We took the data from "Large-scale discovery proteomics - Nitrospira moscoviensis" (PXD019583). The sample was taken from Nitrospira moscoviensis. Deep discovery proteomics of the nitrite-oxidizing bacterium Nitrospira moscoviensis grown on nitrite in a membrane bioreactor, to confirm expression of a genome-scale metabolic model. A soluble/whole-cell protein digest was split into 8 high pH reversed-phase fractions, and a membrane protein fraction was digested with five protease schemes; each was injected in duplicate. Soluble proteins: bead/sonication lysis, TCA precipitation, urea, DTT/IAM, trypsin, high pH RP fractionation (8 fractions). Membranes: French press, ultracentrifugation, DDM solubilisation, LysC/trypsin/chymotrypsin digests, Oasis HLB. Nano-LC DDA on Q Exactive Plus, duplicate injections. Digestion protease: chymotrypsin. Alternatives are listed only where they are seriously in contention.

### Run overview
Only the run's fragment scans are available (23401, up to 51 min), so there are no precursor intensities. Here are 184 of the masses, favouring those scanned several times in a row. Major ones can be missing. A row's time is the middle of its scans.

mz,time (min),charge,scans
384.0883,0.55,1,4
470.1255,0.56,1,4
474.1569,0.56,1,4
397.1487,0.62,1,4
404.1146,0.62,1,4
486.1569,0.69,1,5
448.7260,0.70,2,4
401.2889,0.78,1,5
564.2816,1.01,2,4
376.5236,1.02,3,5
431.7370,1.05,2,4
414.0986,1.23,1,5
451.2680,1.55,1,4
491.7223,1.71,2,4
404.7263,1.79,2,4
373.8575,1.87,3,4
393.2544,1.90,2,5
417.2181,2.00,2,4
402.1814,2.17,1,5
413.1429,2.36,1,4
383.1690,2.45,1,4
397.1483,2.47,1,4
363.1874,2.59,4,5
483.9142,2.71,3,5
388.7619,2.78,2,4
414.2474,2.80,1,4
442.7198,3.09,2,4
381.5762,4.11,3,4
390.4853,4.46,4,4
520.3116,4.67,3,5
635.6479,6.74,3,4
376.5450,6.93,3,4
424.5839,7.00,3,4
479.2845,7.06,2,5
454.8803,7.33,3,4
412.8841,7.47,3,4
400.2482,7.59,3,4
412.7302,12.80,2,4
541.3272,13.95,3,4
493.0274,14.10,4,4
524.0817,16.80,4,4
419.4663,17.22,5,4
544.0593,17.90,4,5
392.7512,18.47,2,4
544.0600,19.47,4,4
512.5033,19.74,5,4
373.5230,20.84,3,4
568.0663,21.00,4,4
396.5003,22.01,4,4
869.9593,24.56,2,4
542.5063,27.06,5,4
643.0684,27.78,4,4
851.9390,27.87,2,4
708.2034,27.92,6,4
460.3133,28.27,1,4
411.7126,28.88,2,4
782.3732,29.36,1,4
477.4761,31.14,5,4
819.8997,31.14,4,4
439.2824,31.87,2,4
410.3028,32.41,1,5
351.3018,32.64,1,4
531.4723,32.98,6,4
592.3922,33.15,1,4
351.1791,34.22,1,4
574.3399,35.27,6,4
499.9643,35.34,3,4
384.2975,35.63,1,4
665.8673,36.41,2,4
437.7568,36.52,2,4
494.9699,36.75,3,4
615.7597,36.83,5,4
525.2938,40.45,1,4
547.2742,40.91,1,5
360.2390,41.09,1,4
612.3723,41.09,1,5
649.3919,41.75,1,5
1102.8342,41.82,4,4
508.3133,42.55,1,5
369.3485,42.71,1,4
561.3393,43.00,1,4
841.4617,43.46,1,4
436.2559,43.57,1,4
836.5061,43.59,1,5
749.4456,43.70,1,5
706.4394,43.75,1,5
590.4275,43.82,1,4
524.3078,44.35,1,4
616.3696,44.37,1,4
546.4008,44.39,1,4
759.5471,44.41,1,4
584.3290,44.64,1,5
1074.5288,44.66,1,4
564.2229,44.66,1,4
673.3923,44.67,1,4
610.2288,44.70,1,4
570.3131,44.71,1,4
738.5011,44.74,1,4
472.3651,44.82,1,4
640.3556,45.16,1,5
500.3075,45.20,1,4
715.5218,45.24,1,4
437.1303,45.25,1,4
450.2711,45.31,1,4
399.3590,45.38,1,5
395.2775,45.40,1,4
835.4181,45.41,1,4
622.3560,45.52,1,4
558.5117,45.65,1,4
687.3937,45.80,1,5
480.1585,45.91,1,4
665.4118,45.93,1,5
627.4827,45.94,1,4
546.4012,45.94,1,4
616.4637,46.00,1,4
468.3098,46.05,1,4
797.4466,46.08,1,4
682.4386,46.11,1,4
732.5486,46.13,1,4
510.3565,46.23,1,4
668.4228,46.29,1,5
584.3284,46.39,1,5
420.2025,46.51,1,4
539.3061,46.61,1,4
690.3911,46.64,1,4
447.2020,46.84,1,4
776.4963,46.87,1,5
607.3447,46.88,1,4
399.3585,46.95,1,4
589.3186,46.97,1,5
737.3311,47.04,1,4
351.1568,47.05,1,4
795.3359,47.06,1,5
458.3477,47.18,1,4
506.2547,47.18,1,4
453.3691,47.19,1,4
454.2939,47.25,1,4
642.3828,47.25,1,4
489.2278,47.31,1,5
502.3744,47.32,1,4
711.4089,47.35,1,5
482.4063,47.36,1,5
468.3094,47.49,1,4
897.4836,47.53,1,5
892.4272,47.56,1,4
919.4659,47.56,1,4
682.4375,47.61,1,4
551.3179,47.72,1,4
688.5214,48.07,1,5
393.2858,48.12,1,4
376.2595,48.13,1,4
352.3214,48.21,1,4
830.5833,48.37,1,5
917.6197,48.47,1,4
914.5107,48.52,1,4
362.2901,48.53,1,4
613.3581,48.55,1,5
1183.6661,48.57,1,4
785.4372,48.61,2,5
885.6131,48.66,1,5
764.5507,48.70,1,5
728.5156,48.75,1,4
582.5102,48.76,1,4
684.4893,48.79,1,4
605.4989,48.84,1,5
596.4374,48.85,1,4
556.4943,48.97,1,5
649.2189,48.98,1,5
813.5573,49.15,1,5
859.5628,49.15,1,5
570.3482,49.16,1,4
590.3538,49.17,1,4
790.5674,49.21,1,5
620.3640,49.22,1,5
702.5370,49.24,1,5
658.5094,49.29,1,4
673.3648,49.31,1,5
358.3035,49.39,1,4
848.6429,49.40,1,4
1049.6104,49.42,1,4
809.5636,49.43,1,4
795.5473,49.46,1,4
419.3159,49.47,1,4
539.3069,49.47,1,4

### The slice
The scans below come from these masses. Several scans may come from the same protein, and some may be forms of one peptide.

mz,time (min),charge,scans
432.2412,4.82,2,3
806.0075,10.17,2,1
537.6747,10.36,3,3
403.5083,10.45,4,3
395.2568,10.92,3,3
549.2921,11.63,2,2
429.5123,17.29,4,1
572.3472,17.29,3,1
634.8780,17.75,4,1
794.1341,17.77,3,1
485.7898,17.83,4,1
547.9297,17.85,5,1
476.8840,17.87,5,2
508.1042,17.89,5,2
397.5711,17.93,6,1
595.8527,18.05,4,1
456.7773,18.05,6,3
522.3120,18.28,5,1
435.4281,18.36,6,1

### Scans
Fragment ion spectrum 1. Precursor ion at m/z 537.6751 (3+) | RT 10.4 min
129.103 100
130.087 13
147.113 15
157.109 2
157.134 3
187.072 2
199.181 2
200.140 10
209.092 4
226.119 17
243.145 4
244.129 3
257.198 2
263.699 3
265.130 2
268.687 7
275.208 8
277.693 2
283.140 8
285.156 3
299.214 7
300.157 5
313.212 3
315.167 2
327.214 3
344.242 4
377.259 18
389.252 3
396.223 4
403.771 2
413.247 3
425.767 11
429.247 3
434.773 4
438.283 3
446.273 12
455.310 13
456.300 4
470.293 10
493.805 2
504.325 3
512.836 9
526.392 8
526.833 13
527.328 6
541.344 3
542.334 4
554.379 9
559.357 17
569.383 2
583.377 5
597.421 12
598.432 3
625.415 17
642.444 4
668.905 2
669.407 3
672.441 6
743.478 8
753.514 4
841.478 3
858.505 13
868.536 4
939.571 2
Ions assigned:
129.103,y1-H2O
377.259,b7 2+
559.357,y5
625.415,b6
147.113,y1
858.505,y8
455.310,b4
526.833,b10 2+
130.087,y1-NH3
597.421,a6
446.273,y4
425.767,b8-H2O 2+
470.293,b9 2+
200.140,AK internal
554.379,b5
743.478,y7
275.208,y2
268.687,b5-H2O 2+
672.441,y6
300.157,DAI internal
583.377,b11 2+
243.145,NK internal
434.773,b8 2+
753.514,b7
868.536,b8
542.334,y5-NH3
327.214,b3
285.156,LGN internal
669.407,b13 2+ M+1
244.129,KD internal
389.252,y3
841.478,y8-NH3
429.247,y4-NH3
313.212,b6 2+
438.283,b4-NH3
257.198,y2-H2O
187.072,DA internal
939.571,b9
277.693,b5 2+
315.167,AKD internal
668.905,b13 2+
493.805,y9 2+
Ranked matches:
* RVAKVAKDAILGNKK (near certain, 99%)
From: Viral histone-like protein (hupB, A0A0K2GIF8)

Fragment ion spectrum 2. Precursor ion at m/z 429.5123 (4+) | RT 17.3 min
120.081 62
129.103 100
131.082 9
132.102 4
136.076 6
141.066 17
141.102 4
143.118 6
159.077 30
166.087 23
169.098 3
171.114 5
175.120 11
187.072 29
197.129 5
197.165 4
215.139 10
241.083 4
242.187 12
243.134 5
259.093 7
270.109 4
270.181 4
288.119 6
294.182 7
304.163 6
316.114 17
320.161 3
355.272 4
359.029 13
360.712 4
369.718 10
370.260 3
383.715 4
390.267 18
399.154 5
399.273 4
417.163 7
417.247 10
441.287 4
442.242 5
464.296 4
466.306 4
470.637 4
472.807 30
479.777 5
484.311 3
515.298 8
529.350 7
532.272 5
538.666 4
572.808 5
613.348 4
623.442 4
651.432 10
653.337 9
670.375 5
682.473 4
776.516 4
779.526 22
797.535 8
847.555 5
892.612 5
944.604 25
Ions assigned:
120.081,Imm-F
159.077,b2
472.807,y8 2+
944.604,y8
166.087,y1
316.114,GEE internal
141.066,b2-H2O
651.432,PAKRVV internal
131.082,a2
529.350,y9 2+
417.163,b4
294.182,y2
288.119,b3
847.555,y7
197.129,y3 2+
399.154,b4-H2O
538.666,y14 3+
464.296,y8-NH3 2+
270.109,b3-H2O
776.516,y6
355.272,IKI internal
484.311,EIKI internal
Ranked matches:
* TGEEIKIPAKRVVKF (near certain, 99%)
From: Viral histone-like protein (hupB, A0A0K2GIF8)

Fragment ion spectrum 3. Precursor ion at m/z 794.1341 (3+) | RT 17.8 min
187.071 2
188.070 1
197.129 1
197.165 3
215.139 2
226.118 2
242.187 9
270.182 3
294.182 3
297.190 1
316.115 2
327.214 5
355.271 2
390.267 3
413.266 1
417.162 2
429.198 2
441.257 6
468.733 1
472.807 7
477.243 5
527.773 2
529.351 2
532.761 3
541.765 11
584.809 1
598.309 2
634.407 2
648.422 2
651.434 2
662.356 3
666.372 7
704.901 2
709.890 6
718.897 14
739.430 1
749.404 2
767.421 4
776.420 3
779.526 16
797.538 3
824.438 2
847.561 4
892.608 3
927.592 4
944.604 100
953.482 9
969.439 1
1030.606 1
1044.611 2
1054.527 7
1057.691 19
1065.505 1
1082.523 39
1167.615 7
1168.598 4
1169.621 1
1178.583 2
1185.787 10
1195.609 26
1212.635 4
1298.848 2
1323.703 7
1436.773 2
Compared with scan 2, this peptide measures about 665.36 Da heavier. Recurring here: scan 2's y2, y3 2+, y7, y8, y8 2+ and y9 2+. Moved by the same mass: that scan's b2 to 824.438 (b8 here), b3 to 953.482 (b9 here), b4 to 1082.523 (b10 here).
Ions assigned:
944.604,y8
1082.523,b10
1195.609,b11
1057.691,y9
718.897,b13 2+
541.765,b10 2+
1185.787,y10
953.482,b9
242.187,IK internal
472.807,y8 2+
1323.703,b12
1167.615,a11
666.372,b6
1054.527,a10
709.890,b13-H2O 2+
441.257,b4
327.214,b3
477.243,b9 2+
847.561,y7
767.421,b7
294.182,y2
532.761,b10-H2O 2+
662.356,b12 2+
651.434,PAKRVV internal
316.115,GEE internal
187.071,GE internal
529.351,y9 2+
824.438,b8
417.162,TGEE internal
648.422,y5
1178.583,b11-NH3
598.309,b11 2+
749.404,b7-H2O
355.271,IKI internal
226.118,PQ internal
429.198,GEEI internal
1065.505,b10-NH3
197.129,y3 2+
297.190,PAK internal
468.733,b9-NH3 2+
413.266,a4
Ranked matches:
* IGRNPQTGEEIKIPAKRVVKF (near certain, 99%)
From: Viral histone-like protein (hupB, A0A0K2GIF8)

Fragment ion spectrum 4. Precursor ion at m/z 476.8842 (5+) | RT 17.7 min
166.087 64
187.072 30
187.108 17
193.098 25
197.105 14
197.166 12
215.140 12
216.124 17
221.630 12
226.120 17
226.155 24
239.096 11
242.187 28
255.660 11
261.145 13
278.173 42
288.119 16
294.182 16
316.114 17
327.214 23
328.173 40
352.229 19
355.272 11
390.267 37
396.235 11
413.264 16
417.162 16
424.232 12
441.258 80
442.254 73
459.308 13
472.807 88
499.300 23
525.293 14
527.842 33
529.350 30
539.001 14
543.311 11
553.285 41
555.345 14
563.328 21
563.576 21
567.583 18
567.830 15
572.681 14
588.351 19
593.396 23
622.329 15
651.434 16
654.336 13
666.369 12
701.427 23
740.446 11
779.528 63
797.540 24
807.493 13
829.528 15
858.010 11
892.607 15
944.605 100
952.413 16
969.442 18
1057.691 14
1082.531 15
The same neutral mass as scan 3, in a different charge state and at about the same time. Recurring here: scan 3's b4, b6, b10, y2, y8, y8 2+, y9 and y9 2+.
Ions assigned:
944.605,y8
472.807,y8 2+
441.258,b4
166.087,y1
328.173,GRN internal
529.350,y9 2+
327.214,b3
593.396,y10 2+
316.114,GEE internal
413.264,a4
417.162,TGEE internal
294.182,y2
288.119,TGE internal
651.434,PAKRVV internal
1082.531,b10
1057.691,y9
261.145,b5-NH3 2+
807.493,y14 2+
424.232,b4-NH3
666.369,b6
355.272,IKI internal
858.010,y15 2+
Ranked matches:
* IGRNPQTGEEIKIPAKRVVKF (near certain, 99%)
From: Viral histone-like protein (hupB, A0A0K2GIF8)

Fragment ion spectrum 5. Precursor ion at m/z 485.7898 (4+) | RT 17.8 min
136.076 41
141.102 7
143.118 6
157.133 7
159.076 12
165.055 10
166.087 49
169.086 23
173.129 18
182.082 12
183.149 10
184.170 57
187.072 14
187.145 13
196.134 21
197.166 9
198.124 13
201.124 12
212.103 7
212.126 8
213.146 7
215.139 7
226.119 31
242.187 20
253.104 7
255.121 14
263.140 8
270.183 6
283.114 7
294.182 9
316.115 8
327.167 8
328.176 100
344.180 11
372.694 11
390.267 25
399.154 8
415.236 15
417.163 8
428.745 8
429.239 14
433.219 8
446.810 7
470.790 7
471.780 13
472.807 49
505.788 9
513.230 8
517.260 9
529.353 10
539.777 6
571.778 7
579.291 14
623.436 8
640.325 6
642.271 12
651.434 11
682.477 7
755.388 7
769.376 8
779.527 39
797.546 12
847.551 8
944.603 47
Against scan 2, this peptide measures about 225.11 Da heavier. The peaks in common include scan 2's y1, y2, y7, y8, y8 2+ and y9 2+. Shifted by that mass: scan 2's b3 to 513.230 (b5 here), b4 to 642.271 (b6 here).
Ions assigned:
166.087,y1
472.807,y8 2+
944.603,y8
226.119,b2
198.124,a2
642.271,b6
651.434,PAKRVV internal
529.353,y9 2+
294.182,y2
513.230,b5
417.163,TGEE internal
847.551,y7
316.115,GEE internal
433.219,b8-H2O 2+
327.167,b3
Ranked matches:
* PQTGEEIKIPAKRVVKF (near certain, 99%)
From: Viral histone-like protein (hupB, A0A0K2GIF8)

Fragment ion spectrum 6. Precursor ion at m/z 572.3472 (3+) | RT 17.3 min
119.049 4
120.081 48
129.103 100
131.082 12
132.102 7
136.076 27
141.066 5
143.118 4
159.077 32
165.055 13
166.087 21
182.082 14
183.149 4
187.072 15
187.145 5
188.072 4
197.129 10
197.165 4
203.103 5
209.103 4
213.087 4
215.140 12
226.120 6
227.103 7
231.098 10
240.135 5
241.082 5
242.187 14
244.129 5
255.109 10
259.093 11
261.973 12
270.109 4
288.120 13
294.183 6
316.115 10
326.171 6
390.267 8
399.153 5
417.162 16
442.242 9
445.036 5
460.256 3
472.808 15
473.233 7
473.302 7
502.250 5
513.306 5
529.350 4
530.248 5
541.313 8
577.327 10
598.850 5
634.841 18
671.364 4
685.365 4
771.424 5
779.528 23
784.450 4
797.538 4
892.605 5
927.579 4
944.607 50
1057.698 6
Same neutral mass as scan 2, in a different charge state and at about the same time. The peaks in common include scan 2's b3, b4, y1, y2, y3 2+, y8, y8 2+ and y9 2+.
Ions assigned:
944.607,y8
120.081,Imm-F
159.077,b2
166.087,y1
417.162,b4
472.808,y8 2+
288.120,b3
131.082,a2
316.115,GEE internal
197.129,y3 2+
1057.698,y9
294.183,y2
502.250,a5
399.153,b4-H2O
530.248,b5
771.424,b7
141.066,b2-H2O
270.109,b3-H2O
529.350,y9 2+
927.579,y8-NH3
Ranked matches:
* TGEEIKIPAKRVVKF (near certain, 99%)
From: Viral histone-like protein (hupB, A0A0K2GIF8)

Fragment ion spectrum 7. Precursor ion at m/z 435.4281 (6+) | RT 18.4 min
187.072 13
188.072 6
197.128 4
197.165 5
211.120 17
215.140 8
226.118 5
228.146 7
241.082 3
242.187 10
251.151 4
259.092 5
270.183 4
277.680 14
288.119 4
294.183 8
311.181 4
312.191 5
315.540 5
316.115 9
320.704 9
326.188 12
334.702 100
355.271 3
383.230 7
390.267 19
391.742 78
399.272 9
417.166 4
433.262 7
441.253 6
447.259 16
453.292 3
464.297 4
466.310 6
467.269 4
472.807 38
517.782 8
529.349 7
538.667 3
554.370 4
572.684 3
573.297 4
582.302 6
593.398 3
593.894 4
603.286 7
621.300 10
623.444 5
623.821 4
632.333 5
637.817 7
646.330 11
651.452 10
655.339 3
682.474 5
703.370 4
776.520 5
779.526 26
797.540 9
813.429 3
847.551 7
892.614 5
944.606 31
Against scan 4, this peptide measures about 227.14 Da heavier. The peaks in common include scan 4's y2, y8, y8 2+, y9 2+ and y10 2+.
Ions assigned:
334.702,b6 2+
472.807,y8 2+
944.606,y8
211.120,b2-NH3
447.259,b8 2+
277.680,b5 2+
187.072,GE internal
326.188,b6-NH3 2+
646.330,b12-H2O 2+
242.187,IK internal
316.115,GEE internal
517.782,b10-NH3 2+
294.183,y2
529.349,y9 2+
847.551,y7
228.146,b2
383.230,b7 2+
582.302,b11-NH3 2+
315.540,y8 3+
259.092,EE internal
226.118,PQ internal
776.520,y6
288.119,TGE internal
417.166,TGEE internal
464.297,y8-NH3 2+
197.128,y3 2+
703.370,b13-NH3 2+
593.398,y10 2+
241.082,EE-H2O internal
453.292,PAKR internal
655.339,b12 2+
538.667,y14 3+
355.271,IKI internal
Ranked matches:
* ARIGRNPQTGEEIKIPAKRVVKF (near certain, 99%)
From: Viral histone-like protein (hupB, A0A0K2GIF8)

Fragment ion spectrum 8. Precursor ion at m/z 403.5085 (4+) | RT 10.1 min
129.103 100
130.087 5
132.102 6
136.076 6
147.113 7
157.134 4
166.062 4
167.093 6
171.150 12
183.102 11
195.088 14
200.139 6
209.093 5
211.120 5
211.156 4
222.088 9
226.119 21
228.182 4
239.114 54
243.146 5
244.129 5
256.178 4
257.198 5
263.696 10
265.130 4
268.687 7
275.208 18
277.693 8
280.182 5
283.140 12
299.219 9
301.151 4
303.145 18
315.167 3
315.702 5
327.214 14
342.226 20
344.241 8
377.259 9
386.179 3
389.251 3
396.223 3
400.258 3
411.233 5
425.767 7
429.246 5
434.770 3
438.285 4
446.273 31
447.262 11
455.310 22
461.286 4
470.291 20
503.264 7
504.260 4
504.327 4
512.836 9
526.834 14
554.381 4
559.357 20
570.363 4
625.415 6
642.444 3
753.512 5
The same neutral mass as scan 1, in a different charge state and at about the same time. Recurring here: scan 1's b8 2+, b9 2+, b10 2+, y1, y2, y3, y4 and y5.
Ions assigned:
129.103,y1-H2O
446.273,y4
455.310,b4
559.357,y5
470.291,b9 2+
275.208,y2
327.214,b3
526.834,b10 2+
377.259,b7 2+
299.219,a3
277.693,b5 2+
147.113,y1
268.687,b5-H2O 2+
425.767,b8-H2O 2+
625.415,b6
130.087,y1-NH3
429.246,y4-NH3
257.198,y2-H2O
753.512,b7
280.182,y5 2+
256.178,b2
228.182,a2
461.286,b9-H2O 2+
438.285,b4-NH3
554.381,b5
434.770,b8 2+
315.167,AKD internal
389.251,y3
Ranked matches:
* RVAKVAKDAILGNKK (near certain, 99%)
From: Viral histone-like protein (hupB, A0A0K2GIF8)

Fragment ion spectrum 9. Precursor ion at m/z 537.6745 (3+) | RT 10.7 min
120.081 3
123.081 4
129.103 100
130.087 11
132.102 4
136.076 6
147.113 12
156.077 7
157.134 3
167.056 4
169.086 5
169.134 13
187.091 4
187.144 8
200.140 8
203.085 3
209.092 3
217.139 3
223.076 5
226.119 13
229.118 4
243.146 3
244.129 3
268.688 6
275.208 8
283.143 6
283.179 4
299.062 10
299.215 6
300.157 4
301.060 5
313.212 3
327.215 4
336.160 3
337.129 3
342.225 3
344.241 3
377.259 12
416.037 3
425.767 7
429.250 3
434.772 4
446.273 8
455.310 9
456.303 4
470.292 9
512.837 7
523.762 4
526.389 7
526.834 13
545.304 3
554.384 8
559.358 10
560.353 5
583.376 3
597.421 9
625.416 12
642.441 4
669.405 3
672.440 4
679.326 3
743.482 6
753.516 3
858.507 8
The same precursor as scan 1 and at about the same time. Shared peaks include scan 1's b11 2+, y1, y2, y4, y5, y6, y7 and y8.
Ions assigned:
129.103,y1-H2O
526.834,b10 2+
625.416,b6
377.259,b7 2+
147.113,y1
130.087,y1-NH3
559.358,y5
455.310,b4
597.421,a6
470.292,b9 2+
446.273,y4
858.507,y8
275.208,y2
554.384,b5
425.767,b8-H2O 2+
743.482,y7
268.688,b5-H2O 2+
300.157,DAI internal
672.440,y6
434.772,b8 2+
327.215,b3
753.516,b7
583.376,b11 2+
429.250,y4-NH3
313.212,b6 2+
120.081,b2-NH3 2+
Ranked matches:
* RVAKVAKDAILGNKK (near certain, 99%)
From: Viral histone-like protein (hupB, A0A0K2GIF8)

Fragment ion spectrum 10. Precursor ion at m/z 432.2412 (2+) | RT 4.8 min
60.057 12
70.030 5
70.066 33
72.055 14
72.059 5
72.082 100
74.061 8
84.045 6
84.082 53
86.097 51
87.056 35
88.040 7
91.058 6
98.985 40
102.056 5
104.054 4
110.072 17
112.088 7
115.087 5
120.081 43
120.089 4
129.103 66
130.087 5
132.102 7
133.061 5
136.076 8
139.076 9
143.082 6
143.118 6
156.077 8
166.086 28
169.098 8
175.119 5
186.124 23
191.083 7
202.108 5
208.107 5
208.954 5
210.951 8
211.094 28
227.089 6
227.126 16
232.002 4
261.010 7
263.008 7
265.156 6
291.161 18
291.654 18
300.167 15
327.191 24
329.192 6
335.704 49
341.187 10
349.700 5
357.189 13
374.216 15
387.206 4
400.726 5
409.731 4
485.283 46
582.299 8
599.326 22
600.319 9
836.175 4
Ions assigned:
72.082,Imm-V
84.082,Imm-K-NH3
485.283,b4
120.081,Imm-F
87.056,Imm-N
166.086,y1
599.326,b5
291.161,b5-H2O 2+
291.654,b5-NH3 2+
300.167,b5 2+
357.189,b3
341.187,b6-NH3 2+
582.299,b5-NH3
112.088,Imm-R-NH3
265.156,y2
329.192,a3
84.045,Imm-E-H2O
349.700,b6 2+
102.056,Imm-E
Ranked matches:
* REAKNVF (toss-up, 60%)
From: Viral histone-like protein (hupB, A0A0K2GIF8), if the peptide is right

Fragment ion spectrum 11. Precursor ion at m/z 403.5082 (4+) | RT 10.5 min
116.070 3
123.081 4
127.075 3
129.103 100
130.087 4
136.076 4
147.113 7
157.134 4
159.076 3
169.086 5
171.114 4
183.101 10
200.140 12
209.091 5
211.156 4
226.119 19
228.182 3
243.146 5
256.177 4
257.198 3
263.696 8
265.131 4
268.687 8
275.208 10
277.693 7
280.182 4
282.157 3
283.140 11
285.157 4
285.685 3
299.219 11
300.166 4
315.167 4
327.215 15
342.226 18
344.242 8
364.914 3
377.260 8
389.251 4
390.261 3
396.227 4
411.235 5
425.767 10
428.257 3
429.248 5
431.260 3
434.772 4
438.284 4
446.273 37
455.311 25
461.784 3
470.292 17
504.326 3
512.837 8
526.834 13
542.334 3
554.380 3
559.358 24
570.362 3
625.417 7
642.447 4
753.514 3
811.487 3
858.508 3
Same neutral mass as scan 1, in a different charge state and at about the same time. The peaks in common include that scan's b9 2+, b10 2+, y1, y2, y3, y4, y5 and y8.
Ions assigned:
129.103,y1-H2O
446.273,y4
455.311,b4
559.358,y5
470.292,b9 2+
327.215,b3
526.834,b10 2+
200.140,AK internal
299.219,a3
425.767,b8-H2O 2+
275.208,y2
268.687,b5-H2O 2+
377.260,b7 2+
277.693,b5 2+
625.417,b6
147.113,y1
243.146,NK internal
429.248,y4-NH3
256.177,b2
130.087,y1-NH3
389.251,y3
434.772,b8 2+
300.166,GNK internal
171.114,VA internal
280.182,y5 2+
315.167,AKD internal
285.157,LGN internal
438.284,b4-NH3
228.182,a2
753.514,b7
257.198,y2-H2O
542.334,y5-NH3
554.380,b5
858.508,y8
Ranked matches:
* RVAKVAKDAILGNKK (near certain, 99%)
From: Viral histone-like protein (hupB, A0A0K2GIF8)

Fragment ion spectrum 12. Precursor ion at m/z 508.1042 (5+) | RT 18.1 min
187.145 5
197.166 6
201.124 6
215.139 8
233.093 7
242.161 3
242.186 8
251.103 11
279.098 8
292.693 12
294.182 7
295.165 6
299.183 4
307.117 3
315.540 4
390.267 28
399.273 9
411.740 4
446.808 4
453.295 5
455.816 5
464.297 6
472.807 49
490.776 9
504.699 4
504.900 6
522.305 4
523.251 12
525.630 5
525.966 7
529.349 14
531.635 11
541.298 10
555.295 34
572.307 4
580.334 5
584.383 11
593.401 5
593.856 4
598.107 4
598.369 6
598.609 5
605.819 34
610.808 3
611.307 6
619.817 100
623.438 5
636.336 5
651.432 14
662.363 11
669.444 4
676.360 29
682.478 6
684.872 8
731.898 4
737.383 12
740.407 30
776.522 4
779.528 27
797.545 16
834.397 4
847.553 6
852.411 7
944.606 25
Against scan 7, the neutral mass is about 71.04 Da lighter. Recurring here: that scan's y2, y6, y7, y8, y8 2+, y8 3+, y9 2+ and y10 2+. Shifted by that mass, divided by the ion's charge: scan 7's b5 2+ to 242.161 (b4 2+ here), b6 2+ to 299.183 (b5 2+ here), b8 2+ to 411.740 (b7 2+ here), b12 2+ to 619.817 (b11 2+ here).
Ions assigned:
619.817,b11 2+
472.807,y8 2+
555.295,b10 2+
740.407,b13 2+
676.360,b12 2+
944.606,y8
651.432,PAKRVV internal
529.349,y9 2+
531.635,b14 3+
490.776,b9 2+
242.186,IK internal
294.182,y2
847.553,y7
611.307,b11-NH3 2+
504.900,precursor-NH3 5+ M+1
464.297,y8-NH3 2+
593.401,y10 2+
453.295,PAKR internal
580.334,b5-NH3
411.740,b7 2+
299.183,b5 2+
731.898,b13-NH3 2+
776.522,y6
315.540,y8 3+
504.699,precursor-NH3 5+
610.808,b11-H2O 2+
242.161,b4 2+
Ranked matches:
* RIGRNPQTGEEIKIPAKRVVKF (near certain, 99%)
From: Viral histone-like protein (hupB, A0A0K2GIF8)

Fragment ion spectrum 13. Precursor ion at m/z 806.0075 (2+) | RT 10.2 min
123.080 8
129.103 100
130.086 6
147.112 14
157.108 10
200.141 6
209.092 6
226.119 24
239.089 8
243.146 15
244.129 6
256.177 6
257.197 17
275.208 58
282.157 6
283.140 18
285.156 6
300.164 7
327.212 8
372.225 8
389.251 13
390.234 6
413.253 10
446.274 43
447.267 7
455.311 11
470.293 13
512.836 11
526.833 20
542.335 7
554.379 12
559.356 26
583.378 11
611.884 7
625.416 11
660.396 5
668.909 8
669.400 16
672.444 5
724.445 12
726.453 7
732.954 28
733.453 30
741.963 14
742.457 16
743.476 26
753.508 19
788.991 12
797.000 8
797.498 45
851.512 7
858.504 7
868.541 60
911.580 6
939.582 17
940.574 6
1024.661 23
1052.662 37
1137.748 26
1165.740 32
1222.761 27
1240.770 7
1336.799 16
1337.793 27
The same neutral mass as scan 9, at another charge. The peaks in common include scan 9's b11 2+, y1, y2, y4, y5, y6, y7 and y8.
Ions assigned:
129.103,y1-H2O
868.541,b8
275.208,y2
797.498,precursor-NH3 2+
446.274,y4
1052.662,b10
1165.740,b11
733.453,b14 2+ M+1
732.954,b14 2+
1222.761,b12
743.476,y7
1137.748,a11
559.356,y5
1024.661,a10
526.833,b10 2+
753.508,b7
939.582,b9
257.197,y2-H2O
1336.799,b13
243.146,NK internal
147.112,y1
389.251,y3
470.293,b9 2+
724.445,b14-NH3 2+
554.379,b5
455.311,b4
583.378,b11 2+
625.416,b6
413.253,LGNK internal
668.909,b13 2+
327.212,b3
372.225,y3-NH3
797.000,precursor-H2O 2+
542.335,y5-NH3
726.453,y7-NH3
858.504,y8
611.884,b12 2+
851.512,b8-NH3
130.086,y1-NH3
244.129,KD internal
200.141,AK internal
285.156,LGN internal
911.580,a9
256.177,b2
672.444,y6
660.396,b13-NH3 2+
Ranked matches:
* RVAKVAKDAILGNKK (near certain, 99%)
From: Viral histone-like protein (hupB, A0A0K2GIF8)

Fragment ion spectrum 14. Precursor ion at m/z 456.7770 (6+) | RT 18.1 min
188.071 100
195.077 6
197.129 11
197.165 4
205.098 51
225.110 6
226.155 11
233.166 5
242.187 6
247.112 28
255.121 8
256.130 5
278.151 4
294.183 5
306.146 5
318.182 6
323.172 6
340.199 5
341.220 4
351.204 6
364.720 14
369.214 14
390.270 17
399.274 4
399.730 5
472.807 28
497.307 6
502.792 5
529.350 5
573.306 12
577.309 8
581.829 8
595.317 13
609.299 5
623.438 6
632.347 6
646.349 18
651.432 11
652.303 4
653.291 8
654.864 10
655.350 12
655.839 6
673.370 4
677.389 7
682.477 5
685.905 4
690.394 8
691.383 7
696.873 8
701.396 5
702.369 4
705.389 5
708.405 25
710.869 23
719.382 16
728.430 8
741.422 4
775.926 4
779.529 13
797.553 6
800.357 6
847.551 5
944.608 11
Compared with scan 7, this peptide measures about 128.09 Da heavier. Recurring here: that scan's y2, y3 2+, y7, y8, y8 2+ and y9 2+. Shifted by that mass, divided by the ion's charge: that scan's b12 2+ to 719.382 (b13 2+ here).
Ions assigned:
472.807,y8 2+
710.869,b13-NH3 2+
646.349,b12-NH3 2+
719.382,b13 2+
651.432,PAKRVV internal
197.129,y3 2+
944.608,y8
654.864,b12 2+
581.829,b11-NH3 2+
847.551,y7
529.350,y9 2+
294.183,y2
502.792,b9-NH3 2+
775.926,b14 2+
Ranked matches:
* KARIGRNPQTGEEIKIPAKRVVKF (very likely, 90%)
From: Viral histone-like protein (hupB, A0A0K2GIF8)

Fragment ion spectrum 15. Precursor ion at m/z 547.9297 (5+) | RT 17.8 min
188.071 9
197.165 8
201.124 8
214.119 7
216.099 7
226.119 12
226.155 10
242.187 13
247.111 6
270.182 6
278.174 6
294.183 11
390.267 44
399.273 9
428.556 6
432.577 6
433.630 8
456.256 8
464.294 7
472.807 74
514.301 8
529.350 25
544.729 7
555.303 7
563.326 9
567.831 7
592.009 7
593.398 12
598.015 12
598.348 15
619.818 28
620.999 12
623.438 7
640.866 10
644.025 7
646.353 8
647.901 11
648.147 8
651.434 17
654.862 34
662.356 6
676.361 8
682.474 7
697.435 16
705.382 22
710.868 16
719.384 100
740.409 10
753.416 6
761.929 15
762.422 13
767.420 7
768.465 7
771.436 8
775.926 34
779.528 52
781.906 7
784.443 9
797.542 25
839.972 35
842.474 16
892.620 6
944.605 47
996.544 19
Same neutral mass as scan 14, in a different charge state and at about the same time. Recurring here: scan 14's b12 2+, b13 2+, b14 2+, y2, y8, y8 2+ and y9 2+.
Ions assigned:
719.384,b13 2+
472.807,y8 2+
944.605,y8
839.972,b15 2+
775.926,b14 2+
654.862,b12 2+
529.350,y9 2+
651.434,PAKRVV internal
710.868,b13-NH3 2+
598.348,b16 3+ M+1
242.187,IK internal
593.398,y10 2+
598.015,b16 3+
226.119,PQ internal
294.183,y2
646.353,b12-NH3 2+
433.630,y11 3+
464.294,y8-NH3 2+
767.420,b14-NH3 2+
Ranked matches:
* KARIGRNPQTGEEIKIPAKRVVKF (very likely, 90%)
From: Viral histone-like protein (hupB, A0A0K2GIF8)

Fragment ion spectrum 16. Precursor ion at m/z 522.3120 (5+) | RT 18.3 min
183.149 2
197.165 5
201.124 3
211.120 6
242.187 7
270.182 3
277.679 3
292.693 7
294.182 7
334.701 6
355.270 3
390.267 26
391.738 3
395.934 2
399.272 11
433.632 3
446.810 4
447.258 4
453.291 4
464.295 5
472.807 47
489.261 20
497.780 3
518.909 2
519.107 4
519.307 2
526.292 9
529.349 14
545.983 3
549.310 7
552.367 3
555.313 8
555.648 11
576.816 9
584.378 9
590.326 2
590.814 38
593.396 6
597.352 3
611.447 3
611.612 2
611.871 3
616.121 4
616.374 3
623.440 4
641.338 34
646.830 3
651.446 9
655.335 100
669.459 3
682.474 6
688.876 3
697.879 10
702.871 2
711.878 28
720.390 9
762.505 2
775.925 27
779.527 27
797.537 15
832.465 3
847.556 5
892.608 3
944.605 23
Same neutral mass as scan 7, at another charge and at about the same time. Recurring here: that scan's b8 2+, b12 2+, y2, y7, y8, y8 2+, y9 2+ and y10 2+.
Ions assigned:
655.335,b12 2+
472.807,y8 2+
590.814,b11 2+
711.878,b13 2+
775.925,b14 2+
944.605,y8
529.349,y9 2+
555.648,b15 3+ M+1
526.292,b10 2+
555.313,b15 3+
242.187,IK internal
294.182,y2
211.120,b2-NH3
593.396,y10 2+
334.701,b6 2+
847.556,y7
464.295,y8-NH3 2+
447.258,b8 2+
519.107,precursor-NH3 5+ M+1
453.291,PAKR internal
832.465,b15 2+
433.632,y11 3+
497.780,b9 2+
355.270,IKI internal
552.367,PAKRV internal
277.679,b5 2+
395.934,y10 3+
519.307,precursor-NH3 5+ M+2
702.871,b13-H2O 2+
518.909,precursor-NH3 5+
Ranked matches:
* ARIGRNPQTGEEIKIPAKRVVKF (near certain, 99%)
From: Viral histone-like protein (hupB, A0A0K2GIF8)

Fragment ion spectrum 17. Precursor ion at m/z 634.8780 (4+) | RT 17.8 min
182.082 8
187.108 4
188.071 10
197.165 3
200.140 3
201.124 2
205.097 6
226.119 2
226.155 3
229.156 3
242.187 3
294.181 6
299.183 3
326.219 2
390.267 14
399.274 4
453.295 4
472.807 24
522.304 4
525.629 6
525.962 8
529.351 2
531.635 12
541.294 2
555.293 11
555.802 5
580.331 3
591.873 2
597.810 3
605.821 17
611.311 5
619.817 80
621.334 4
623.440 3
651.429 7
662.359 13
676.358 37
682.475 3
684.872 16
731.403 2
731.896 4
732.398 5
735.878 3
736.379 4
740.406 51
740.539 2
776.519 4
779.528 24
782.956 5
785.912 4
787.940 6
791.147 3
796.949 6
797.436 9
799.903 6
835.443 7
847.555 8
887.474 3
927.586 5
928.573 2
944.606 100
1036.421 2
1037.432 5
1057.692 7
Same neutral mass as scan 12, at another charge and at about the same time. Recurring here: scan 12's b13 2+, b14 3+, y2, y6, y7, y8, y8 2+ and y9 2+.
Ions assigned:
944.606,y8
619.817,b11 2+
740.406,b13 2+
676.358,b12 2+
472.807,y8 2+
531.635,b14 3+
555.293,b10 2+
847.555,y7
651.429,PAKRVV internal
1057.692,y9
787.940,b14-H2O 2+
796.949,b14 2+
294.181,y2
927.586,y8-NH3
732.398,b13-NH3 2+ M+1
731.896,b13-NH3 2+
776.519,y6
453.295,PAKR internal
242.187,IK internal
791.147,b21 3+
580.331,b5-NH3
299.183,b5 2+
200.140,AK internal
529.351,y9 2+
731.403,b13-H2O 2+
226.119,PQ internal
Ranked matches:
* RIGRNPQTGEEIKIPAKRVVKF (very likely, 90%)
From: Viral histone-like protein (hupB, A0A0K2GIF8)

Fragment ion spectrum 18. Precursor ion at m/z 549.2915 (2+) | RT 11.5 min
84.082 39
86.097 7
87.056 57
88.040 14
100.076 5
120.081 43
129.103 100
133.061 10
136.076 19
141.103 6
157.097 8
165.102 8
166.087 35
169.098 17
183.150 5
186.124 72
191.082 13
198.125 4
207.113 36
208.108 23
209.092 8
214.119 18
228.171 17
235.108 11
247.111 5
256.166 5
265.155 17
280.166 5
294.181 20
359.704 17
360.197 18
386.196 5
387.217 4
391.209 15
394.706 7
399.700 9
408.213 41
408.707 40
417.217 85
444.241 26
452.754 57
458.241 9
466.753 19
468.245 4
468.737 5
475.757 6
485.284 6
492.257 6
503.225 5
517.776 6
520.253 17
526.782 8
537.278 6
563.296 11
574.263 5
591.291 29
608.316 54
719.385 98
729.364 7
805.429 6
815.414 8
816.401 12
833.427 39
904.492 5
Ions assigned:
719.385,b6
417.217,b7 2+
186.124,NV-CO internal
87.056,Imm-N
120.081,Imm-F
408.213,b7-H2O 2+
408.707,b7-NH3 2+
84.082,Imm-K-NH3
833.427,b7
207.113,a2
166.087,y1
591.291,b5
466.753,b8 2+
136.076,Imm-Y
360.197,b6 2+
214.119,NV internal
520.253,b4
265.155,y2
391.209,b3
816.401,b7-NH3
235.108,b2
563.296,a5
458.241,b8-NH3 2+
815.414,b7-H2O
492.257,a4
485.284,REAK internal
805.429,a7
503.225,b4-NH3
574.263,b5-NH3
Ranked matches:
* AYREAKNVF (near certain, 98%)
From: Viral histone-like protein (hupB, A0A0K2GIF8)

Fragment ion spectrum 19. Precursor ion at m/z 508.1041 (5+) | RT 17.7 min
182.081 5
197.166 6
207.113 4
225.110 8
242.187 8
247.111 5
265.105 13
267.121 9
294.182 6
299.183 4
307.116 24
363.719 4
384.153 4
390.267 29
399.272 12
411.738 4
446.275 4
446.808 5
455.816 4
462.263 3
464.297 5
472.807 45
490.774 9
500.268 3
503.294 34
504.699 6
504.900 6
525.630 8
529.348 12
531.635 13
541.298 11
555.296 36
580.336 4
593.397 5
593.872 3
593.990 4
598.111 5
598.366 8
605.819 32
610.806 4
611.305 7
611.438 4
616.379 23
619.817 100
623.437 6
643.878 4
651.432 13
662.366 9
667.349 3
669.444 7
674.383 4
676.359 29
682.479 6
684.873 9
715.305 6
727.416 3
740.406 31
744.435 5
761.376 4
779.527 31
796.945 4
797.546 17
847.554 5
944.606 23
The same precursor as scan 12 and at about the same time. Shared peaks include that scan's b13 2+, b14 3+, y2, y7, y8, y8 2+, y9 2+ and y10 2+.
Ions assigned:
619.817,b11 2+
472.807,y8 2+
555.296,b10 2+
740.406,b13 2+
676.359,b12 2+
944.606,y8
651.432,PAKRVV internal
531.635,b14 3+
529.348,y9 2+
490.774,b9 2+
242.187,IK internal
611.305,b11-NH3 2+
504.900,precursor-NH3 5+ M+1
294.182,y2
504.699,precursor-NH3 5+
847.554,y7
593.397,y10 2+
464.297,y8-NH3 2+
299.183,b5 2+
580.336,b5-NH3
796.945,b14 2+
411.738,b7 2+
610.806,b11-H2O 2+
667.349,b12-H2O 2+
462.263,b8 2+
Ranked matches:
* RIGRNPQTGEEIKIPAKRVVKF (near certain, 99%)
From: Viral histone-like protein (hupB, A0A0K2GIF8)

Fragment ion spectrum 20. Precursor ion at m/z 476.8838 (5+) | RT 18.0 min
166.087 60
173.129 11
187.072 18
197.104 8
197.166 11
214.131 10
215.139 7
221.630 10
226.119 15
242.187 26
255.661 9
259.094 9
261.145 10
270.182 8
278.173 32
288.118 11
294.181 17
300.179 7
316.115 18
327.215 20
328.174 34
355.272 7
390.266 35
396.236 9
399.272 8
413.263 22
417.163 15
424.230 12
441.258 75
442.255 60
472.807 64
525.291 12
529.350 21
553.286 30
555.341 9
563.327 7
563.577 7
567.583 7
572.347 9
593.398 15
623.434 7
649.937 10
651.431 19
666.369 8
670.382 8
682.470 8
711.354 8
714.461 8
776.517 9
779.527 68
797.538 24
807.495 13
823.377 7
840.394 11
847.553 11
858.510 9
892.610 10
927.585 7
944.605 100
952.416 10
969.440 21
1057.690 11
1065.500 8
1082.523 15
Same precursor as scan 4 and at about the same time. Recurring here: that scan's y1, y2, y8, y8 2+, y9, y9 2+, y10 2+ and y14 2+.
Ions assigned:
944.605,y8
441.258,b4
472.807,y8 2+
166.087,y1
328.174,GRN internal
242.187,IK internal
413.263,a4
529.350,y9 2+
327.215,b3
651.431,PAKRVV internal
316.115,GEE internal
187.072,GE internal
294.181,y2
593.398,y10 2+
417.163,TGEE internal
1082.523,b10
226.119,PQ internal
807.495,y14 2+
424.230,b4-NH3
847.553,y7
288.118,TGE internal
1057.690,y9
261.145,b5-NH3 2+
214.131,GR internal
649.937,y11 2+
572.347,y15 3+
259.094,EE internal
776.517,y6
714.461,y12 2+
666.369,b6
1065.500,b10-NH3
355.272,IKI internal
927.585,y8-NH3
Ranked matches:
* IGRNPQTGEEIKIPAKRVVKF (near certain, 99%)
From: Viral histone-like protein (hupB, A0A0K2GIF8)

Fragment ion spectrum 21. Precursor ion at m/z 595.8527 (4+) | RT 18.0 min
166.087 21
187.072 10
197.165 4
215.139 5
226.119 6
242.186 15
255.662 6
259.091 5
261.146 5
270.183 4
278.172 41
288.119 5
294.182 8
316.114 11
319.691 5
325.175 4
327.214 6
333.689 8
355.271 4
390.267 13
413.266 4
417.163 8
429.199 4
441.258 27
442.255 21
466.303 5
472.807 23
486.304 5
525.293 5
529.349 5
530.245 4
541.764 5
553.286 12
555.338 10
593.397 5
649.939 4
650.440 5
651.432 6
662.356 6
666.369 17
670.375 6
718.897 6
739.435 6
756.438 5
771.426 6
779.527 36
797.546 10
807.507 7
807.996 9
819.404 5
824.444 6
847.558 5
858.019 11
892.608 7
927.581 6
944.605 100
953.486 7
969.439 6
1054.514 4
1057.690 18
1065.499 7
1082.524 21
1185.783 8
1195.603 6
The same neutral mass as scan 20, in a different charge state and at about the same time. Recurring here: scan 20's y2, y7, y8, y8 2+, y9, y9 2+, y10 2+ and y11 2+.
Ions assigned:
944.605,y8
441.258,b4
472.807,y8 2+
166.087,y1
1082.524,b10
1057.690,y9
666.369,b6
242.186,IK internal
858.019,y15 2+
316.114,GEE internal
187.072,GE internal
417.163,TGEE internal
294.182,y2
333.689,b6 2+
1185.783,y10
953.486,b9
1065.499,b10-NH3
327.214,b3
651.432,PAKRVV internal
662.356,b12 2+
718.897,b13 2+
824.444,b8
1195.603,b11
226.119,PQ internal
927.581,y8-NH3
756.438,y20 3+
593.397,y10 2+
529.349,y9 2+
847.558,y7
261.146,b5-NH3 2+
259.091,EE internal
288.119,TGE internal
541.764,b10 2+
650.440,y11 2+ M+1
429.199,GEEI internal
355.271,IKI internal
325.175,b6-NH3 2+
649.939,y11 2+
413.266,a4
Ranked matches:
* IGRNPQTGEEIKIPAKRVVKF (near certain, 99%)
From: Viral histone-like protein (hupB, A0A0K2GIF8)

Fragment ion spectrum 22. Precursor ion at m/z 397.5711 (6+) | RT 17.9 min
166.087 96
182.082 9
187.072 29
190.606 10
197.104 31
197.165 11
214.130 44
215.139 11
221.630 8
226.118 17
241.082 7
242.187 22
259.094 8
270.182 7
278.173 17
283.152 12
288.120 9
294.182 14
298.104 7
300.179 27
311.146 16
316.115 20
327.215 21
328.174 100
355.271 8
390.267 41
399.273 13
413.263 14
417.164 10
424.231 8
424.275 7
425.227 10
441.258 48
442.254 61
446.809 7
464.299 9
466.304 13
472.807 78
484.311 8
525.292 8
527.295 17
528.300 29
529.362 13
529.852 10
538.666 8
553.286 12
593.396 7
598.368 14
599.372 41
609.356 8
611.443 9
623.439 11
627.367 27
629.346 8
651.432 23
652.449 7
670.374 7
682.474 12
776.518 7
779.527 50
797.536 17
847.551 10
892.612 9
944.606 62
Same neutral mass as scan 20, at another charge and at about the same time. Shared peaks include that scan's b4, y1, y2, y6, y7, y8, y8 2+ and y10 2+.
Ions assigned:
328.174,GRN internal
166.087,y1
472.807,y8 2+
944.606,y8
441.258,b4
651.432,PAKRVV internal
327.215,b3
316.115,GEE internal
294.182,y2
413.263,a4
417.164,TGEE internal
847.551,y7
425.227,GRNP internal
288.120,TGE internal
538.666,y14 3+
424.231,b4-NH3
484.311,EIKI internal
355.271,IKI internal
776.518,y6
298.104,GEE-H2O internal
593.396,y10 2+
Ranked matches:
* IGRNPQTGEEIKIPAKRVVKF (very likely, 90%)
From: Viral histone-like protein (hupB, A0A0K2GIF8)

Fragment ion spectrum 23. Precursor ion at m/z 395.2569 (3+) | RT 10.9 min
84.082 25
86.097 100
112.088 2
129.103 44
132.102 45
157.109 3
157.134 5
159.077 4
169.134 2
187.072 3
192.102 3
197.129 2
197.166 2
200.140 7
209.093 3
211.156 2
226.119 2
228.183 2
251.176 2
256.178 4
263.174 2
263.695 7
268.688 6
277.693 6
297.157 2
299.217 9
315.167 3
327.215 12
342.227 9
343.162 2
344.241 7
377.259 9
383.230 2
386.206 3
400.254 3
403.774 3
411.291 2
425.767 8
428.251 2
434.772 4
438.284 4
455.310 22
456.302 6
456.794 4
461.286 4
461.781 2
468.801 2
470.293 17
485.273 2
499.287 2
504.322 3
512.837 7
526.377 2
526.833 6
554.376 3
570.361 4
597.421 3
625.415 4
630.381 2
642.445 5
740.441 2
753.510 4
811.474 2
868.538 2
Compared with scan 13, the neutral mass is about 427.25 Da lighter. The peaks in common include scan 13's b3, b4, b5, b6, b7, b8, b9 2+ and b10 2+. Moved by the same mass: scan 13's y5 to 132.102 (y1 here).
Ions assigned:
86.097,Imm-L/I
132.102,y1
84.082,Imm-K-NH3
455.310,b4
470.293,b9 2+
327.215,b3
377.259,b7 2+
299.217,a3
425.767,b8-H2O 2+
200.140,AK internal
277.693,b5 2+
268.688,b5-H2O 2+
526.833,b10 2+
753.510,b7
256.178,b2
625.415,b6
434.772,b8 2+
461.286,b9-H2O 2+
438.284,b4-NH3
159.077,DA-CO internal
554.376,b5
315.167,AKD internal
597.421,a6
386.206,AKDA internal
187.072,DA internal
461.781,b9-NH3 2+
868.538,b8
112.088,Imm-R-NH3
228.183,a2
428.251,KDAI internal
630.381,y6
Ranked matches:
* RVAKVAKDAIL (near certain, 99%)
From: Viral histone-like protein (hupB, A0A0K2GIF8)

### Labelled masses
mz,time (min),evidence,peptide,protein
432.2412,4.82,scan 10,REAKNVF (uncertain),"hupB, if the peptide is right"
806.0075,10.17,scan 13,RVAKVAKDAILGNKK,hupB
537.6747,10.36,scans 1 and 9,RVAKVAKDAILGNKK,hupB
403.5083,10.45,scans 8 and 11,RVAKVAKDAILGNKK,hupB
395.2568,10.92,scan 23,RVAKVAKDAIL,hupB
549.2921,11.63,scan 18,AYREAKNVF,hupB
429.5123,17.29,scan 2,TGEEIKIPAKRVVKF,hupB
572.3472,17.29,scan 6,TGEEIKIPAKRVVKF,hupB
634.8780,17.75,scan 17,RIGRNPQTGEEIKIPAKRVVKF,hupB
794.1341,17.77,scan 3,IGRNPQTGEEIKIPAKRVVKF,hupB
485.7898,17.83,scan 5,PQTGEEIKIPAKRVVKF,hupB
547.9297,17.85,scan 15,KARIGRNPQTGEEIKIPAKRVVKF,hupB
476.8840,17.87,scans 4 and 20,IGRNPQTGEEIKIPAKRVVKF,hupB
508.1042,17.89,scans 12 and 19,RIGRNPQTGEEIKIPAKRVVKF,hupB
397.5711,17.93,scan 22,IGRNPQTGEEIKIPAKRVVKF,hupB
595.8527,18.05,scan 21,IGRNPQTGEEIKIPAKRVVKF,hupB
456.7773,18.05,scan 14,KARIGRNPQTGEEIKIPAKRVVKF,hupB
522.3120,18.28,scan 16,ARIGRNPQTGEEIKIPAKRVVKF,hupB
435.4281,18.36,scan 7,ARIGRNPQTGEEIKIPAKRVVKF,hupB

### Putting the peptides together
- Scans 1, 2, 3, 4, 5, 6, 7, 8, 9, 11, 12, 13, 14, 15, 16, 17, 18, 19, 20, 21, 22 and 23: 9 peptides of Viral histone-like protein (hupB, A0A0K2GIF8). These scans cover residues 36-44 and 58-96 of its 96 residues. Scan 10 may belong here too.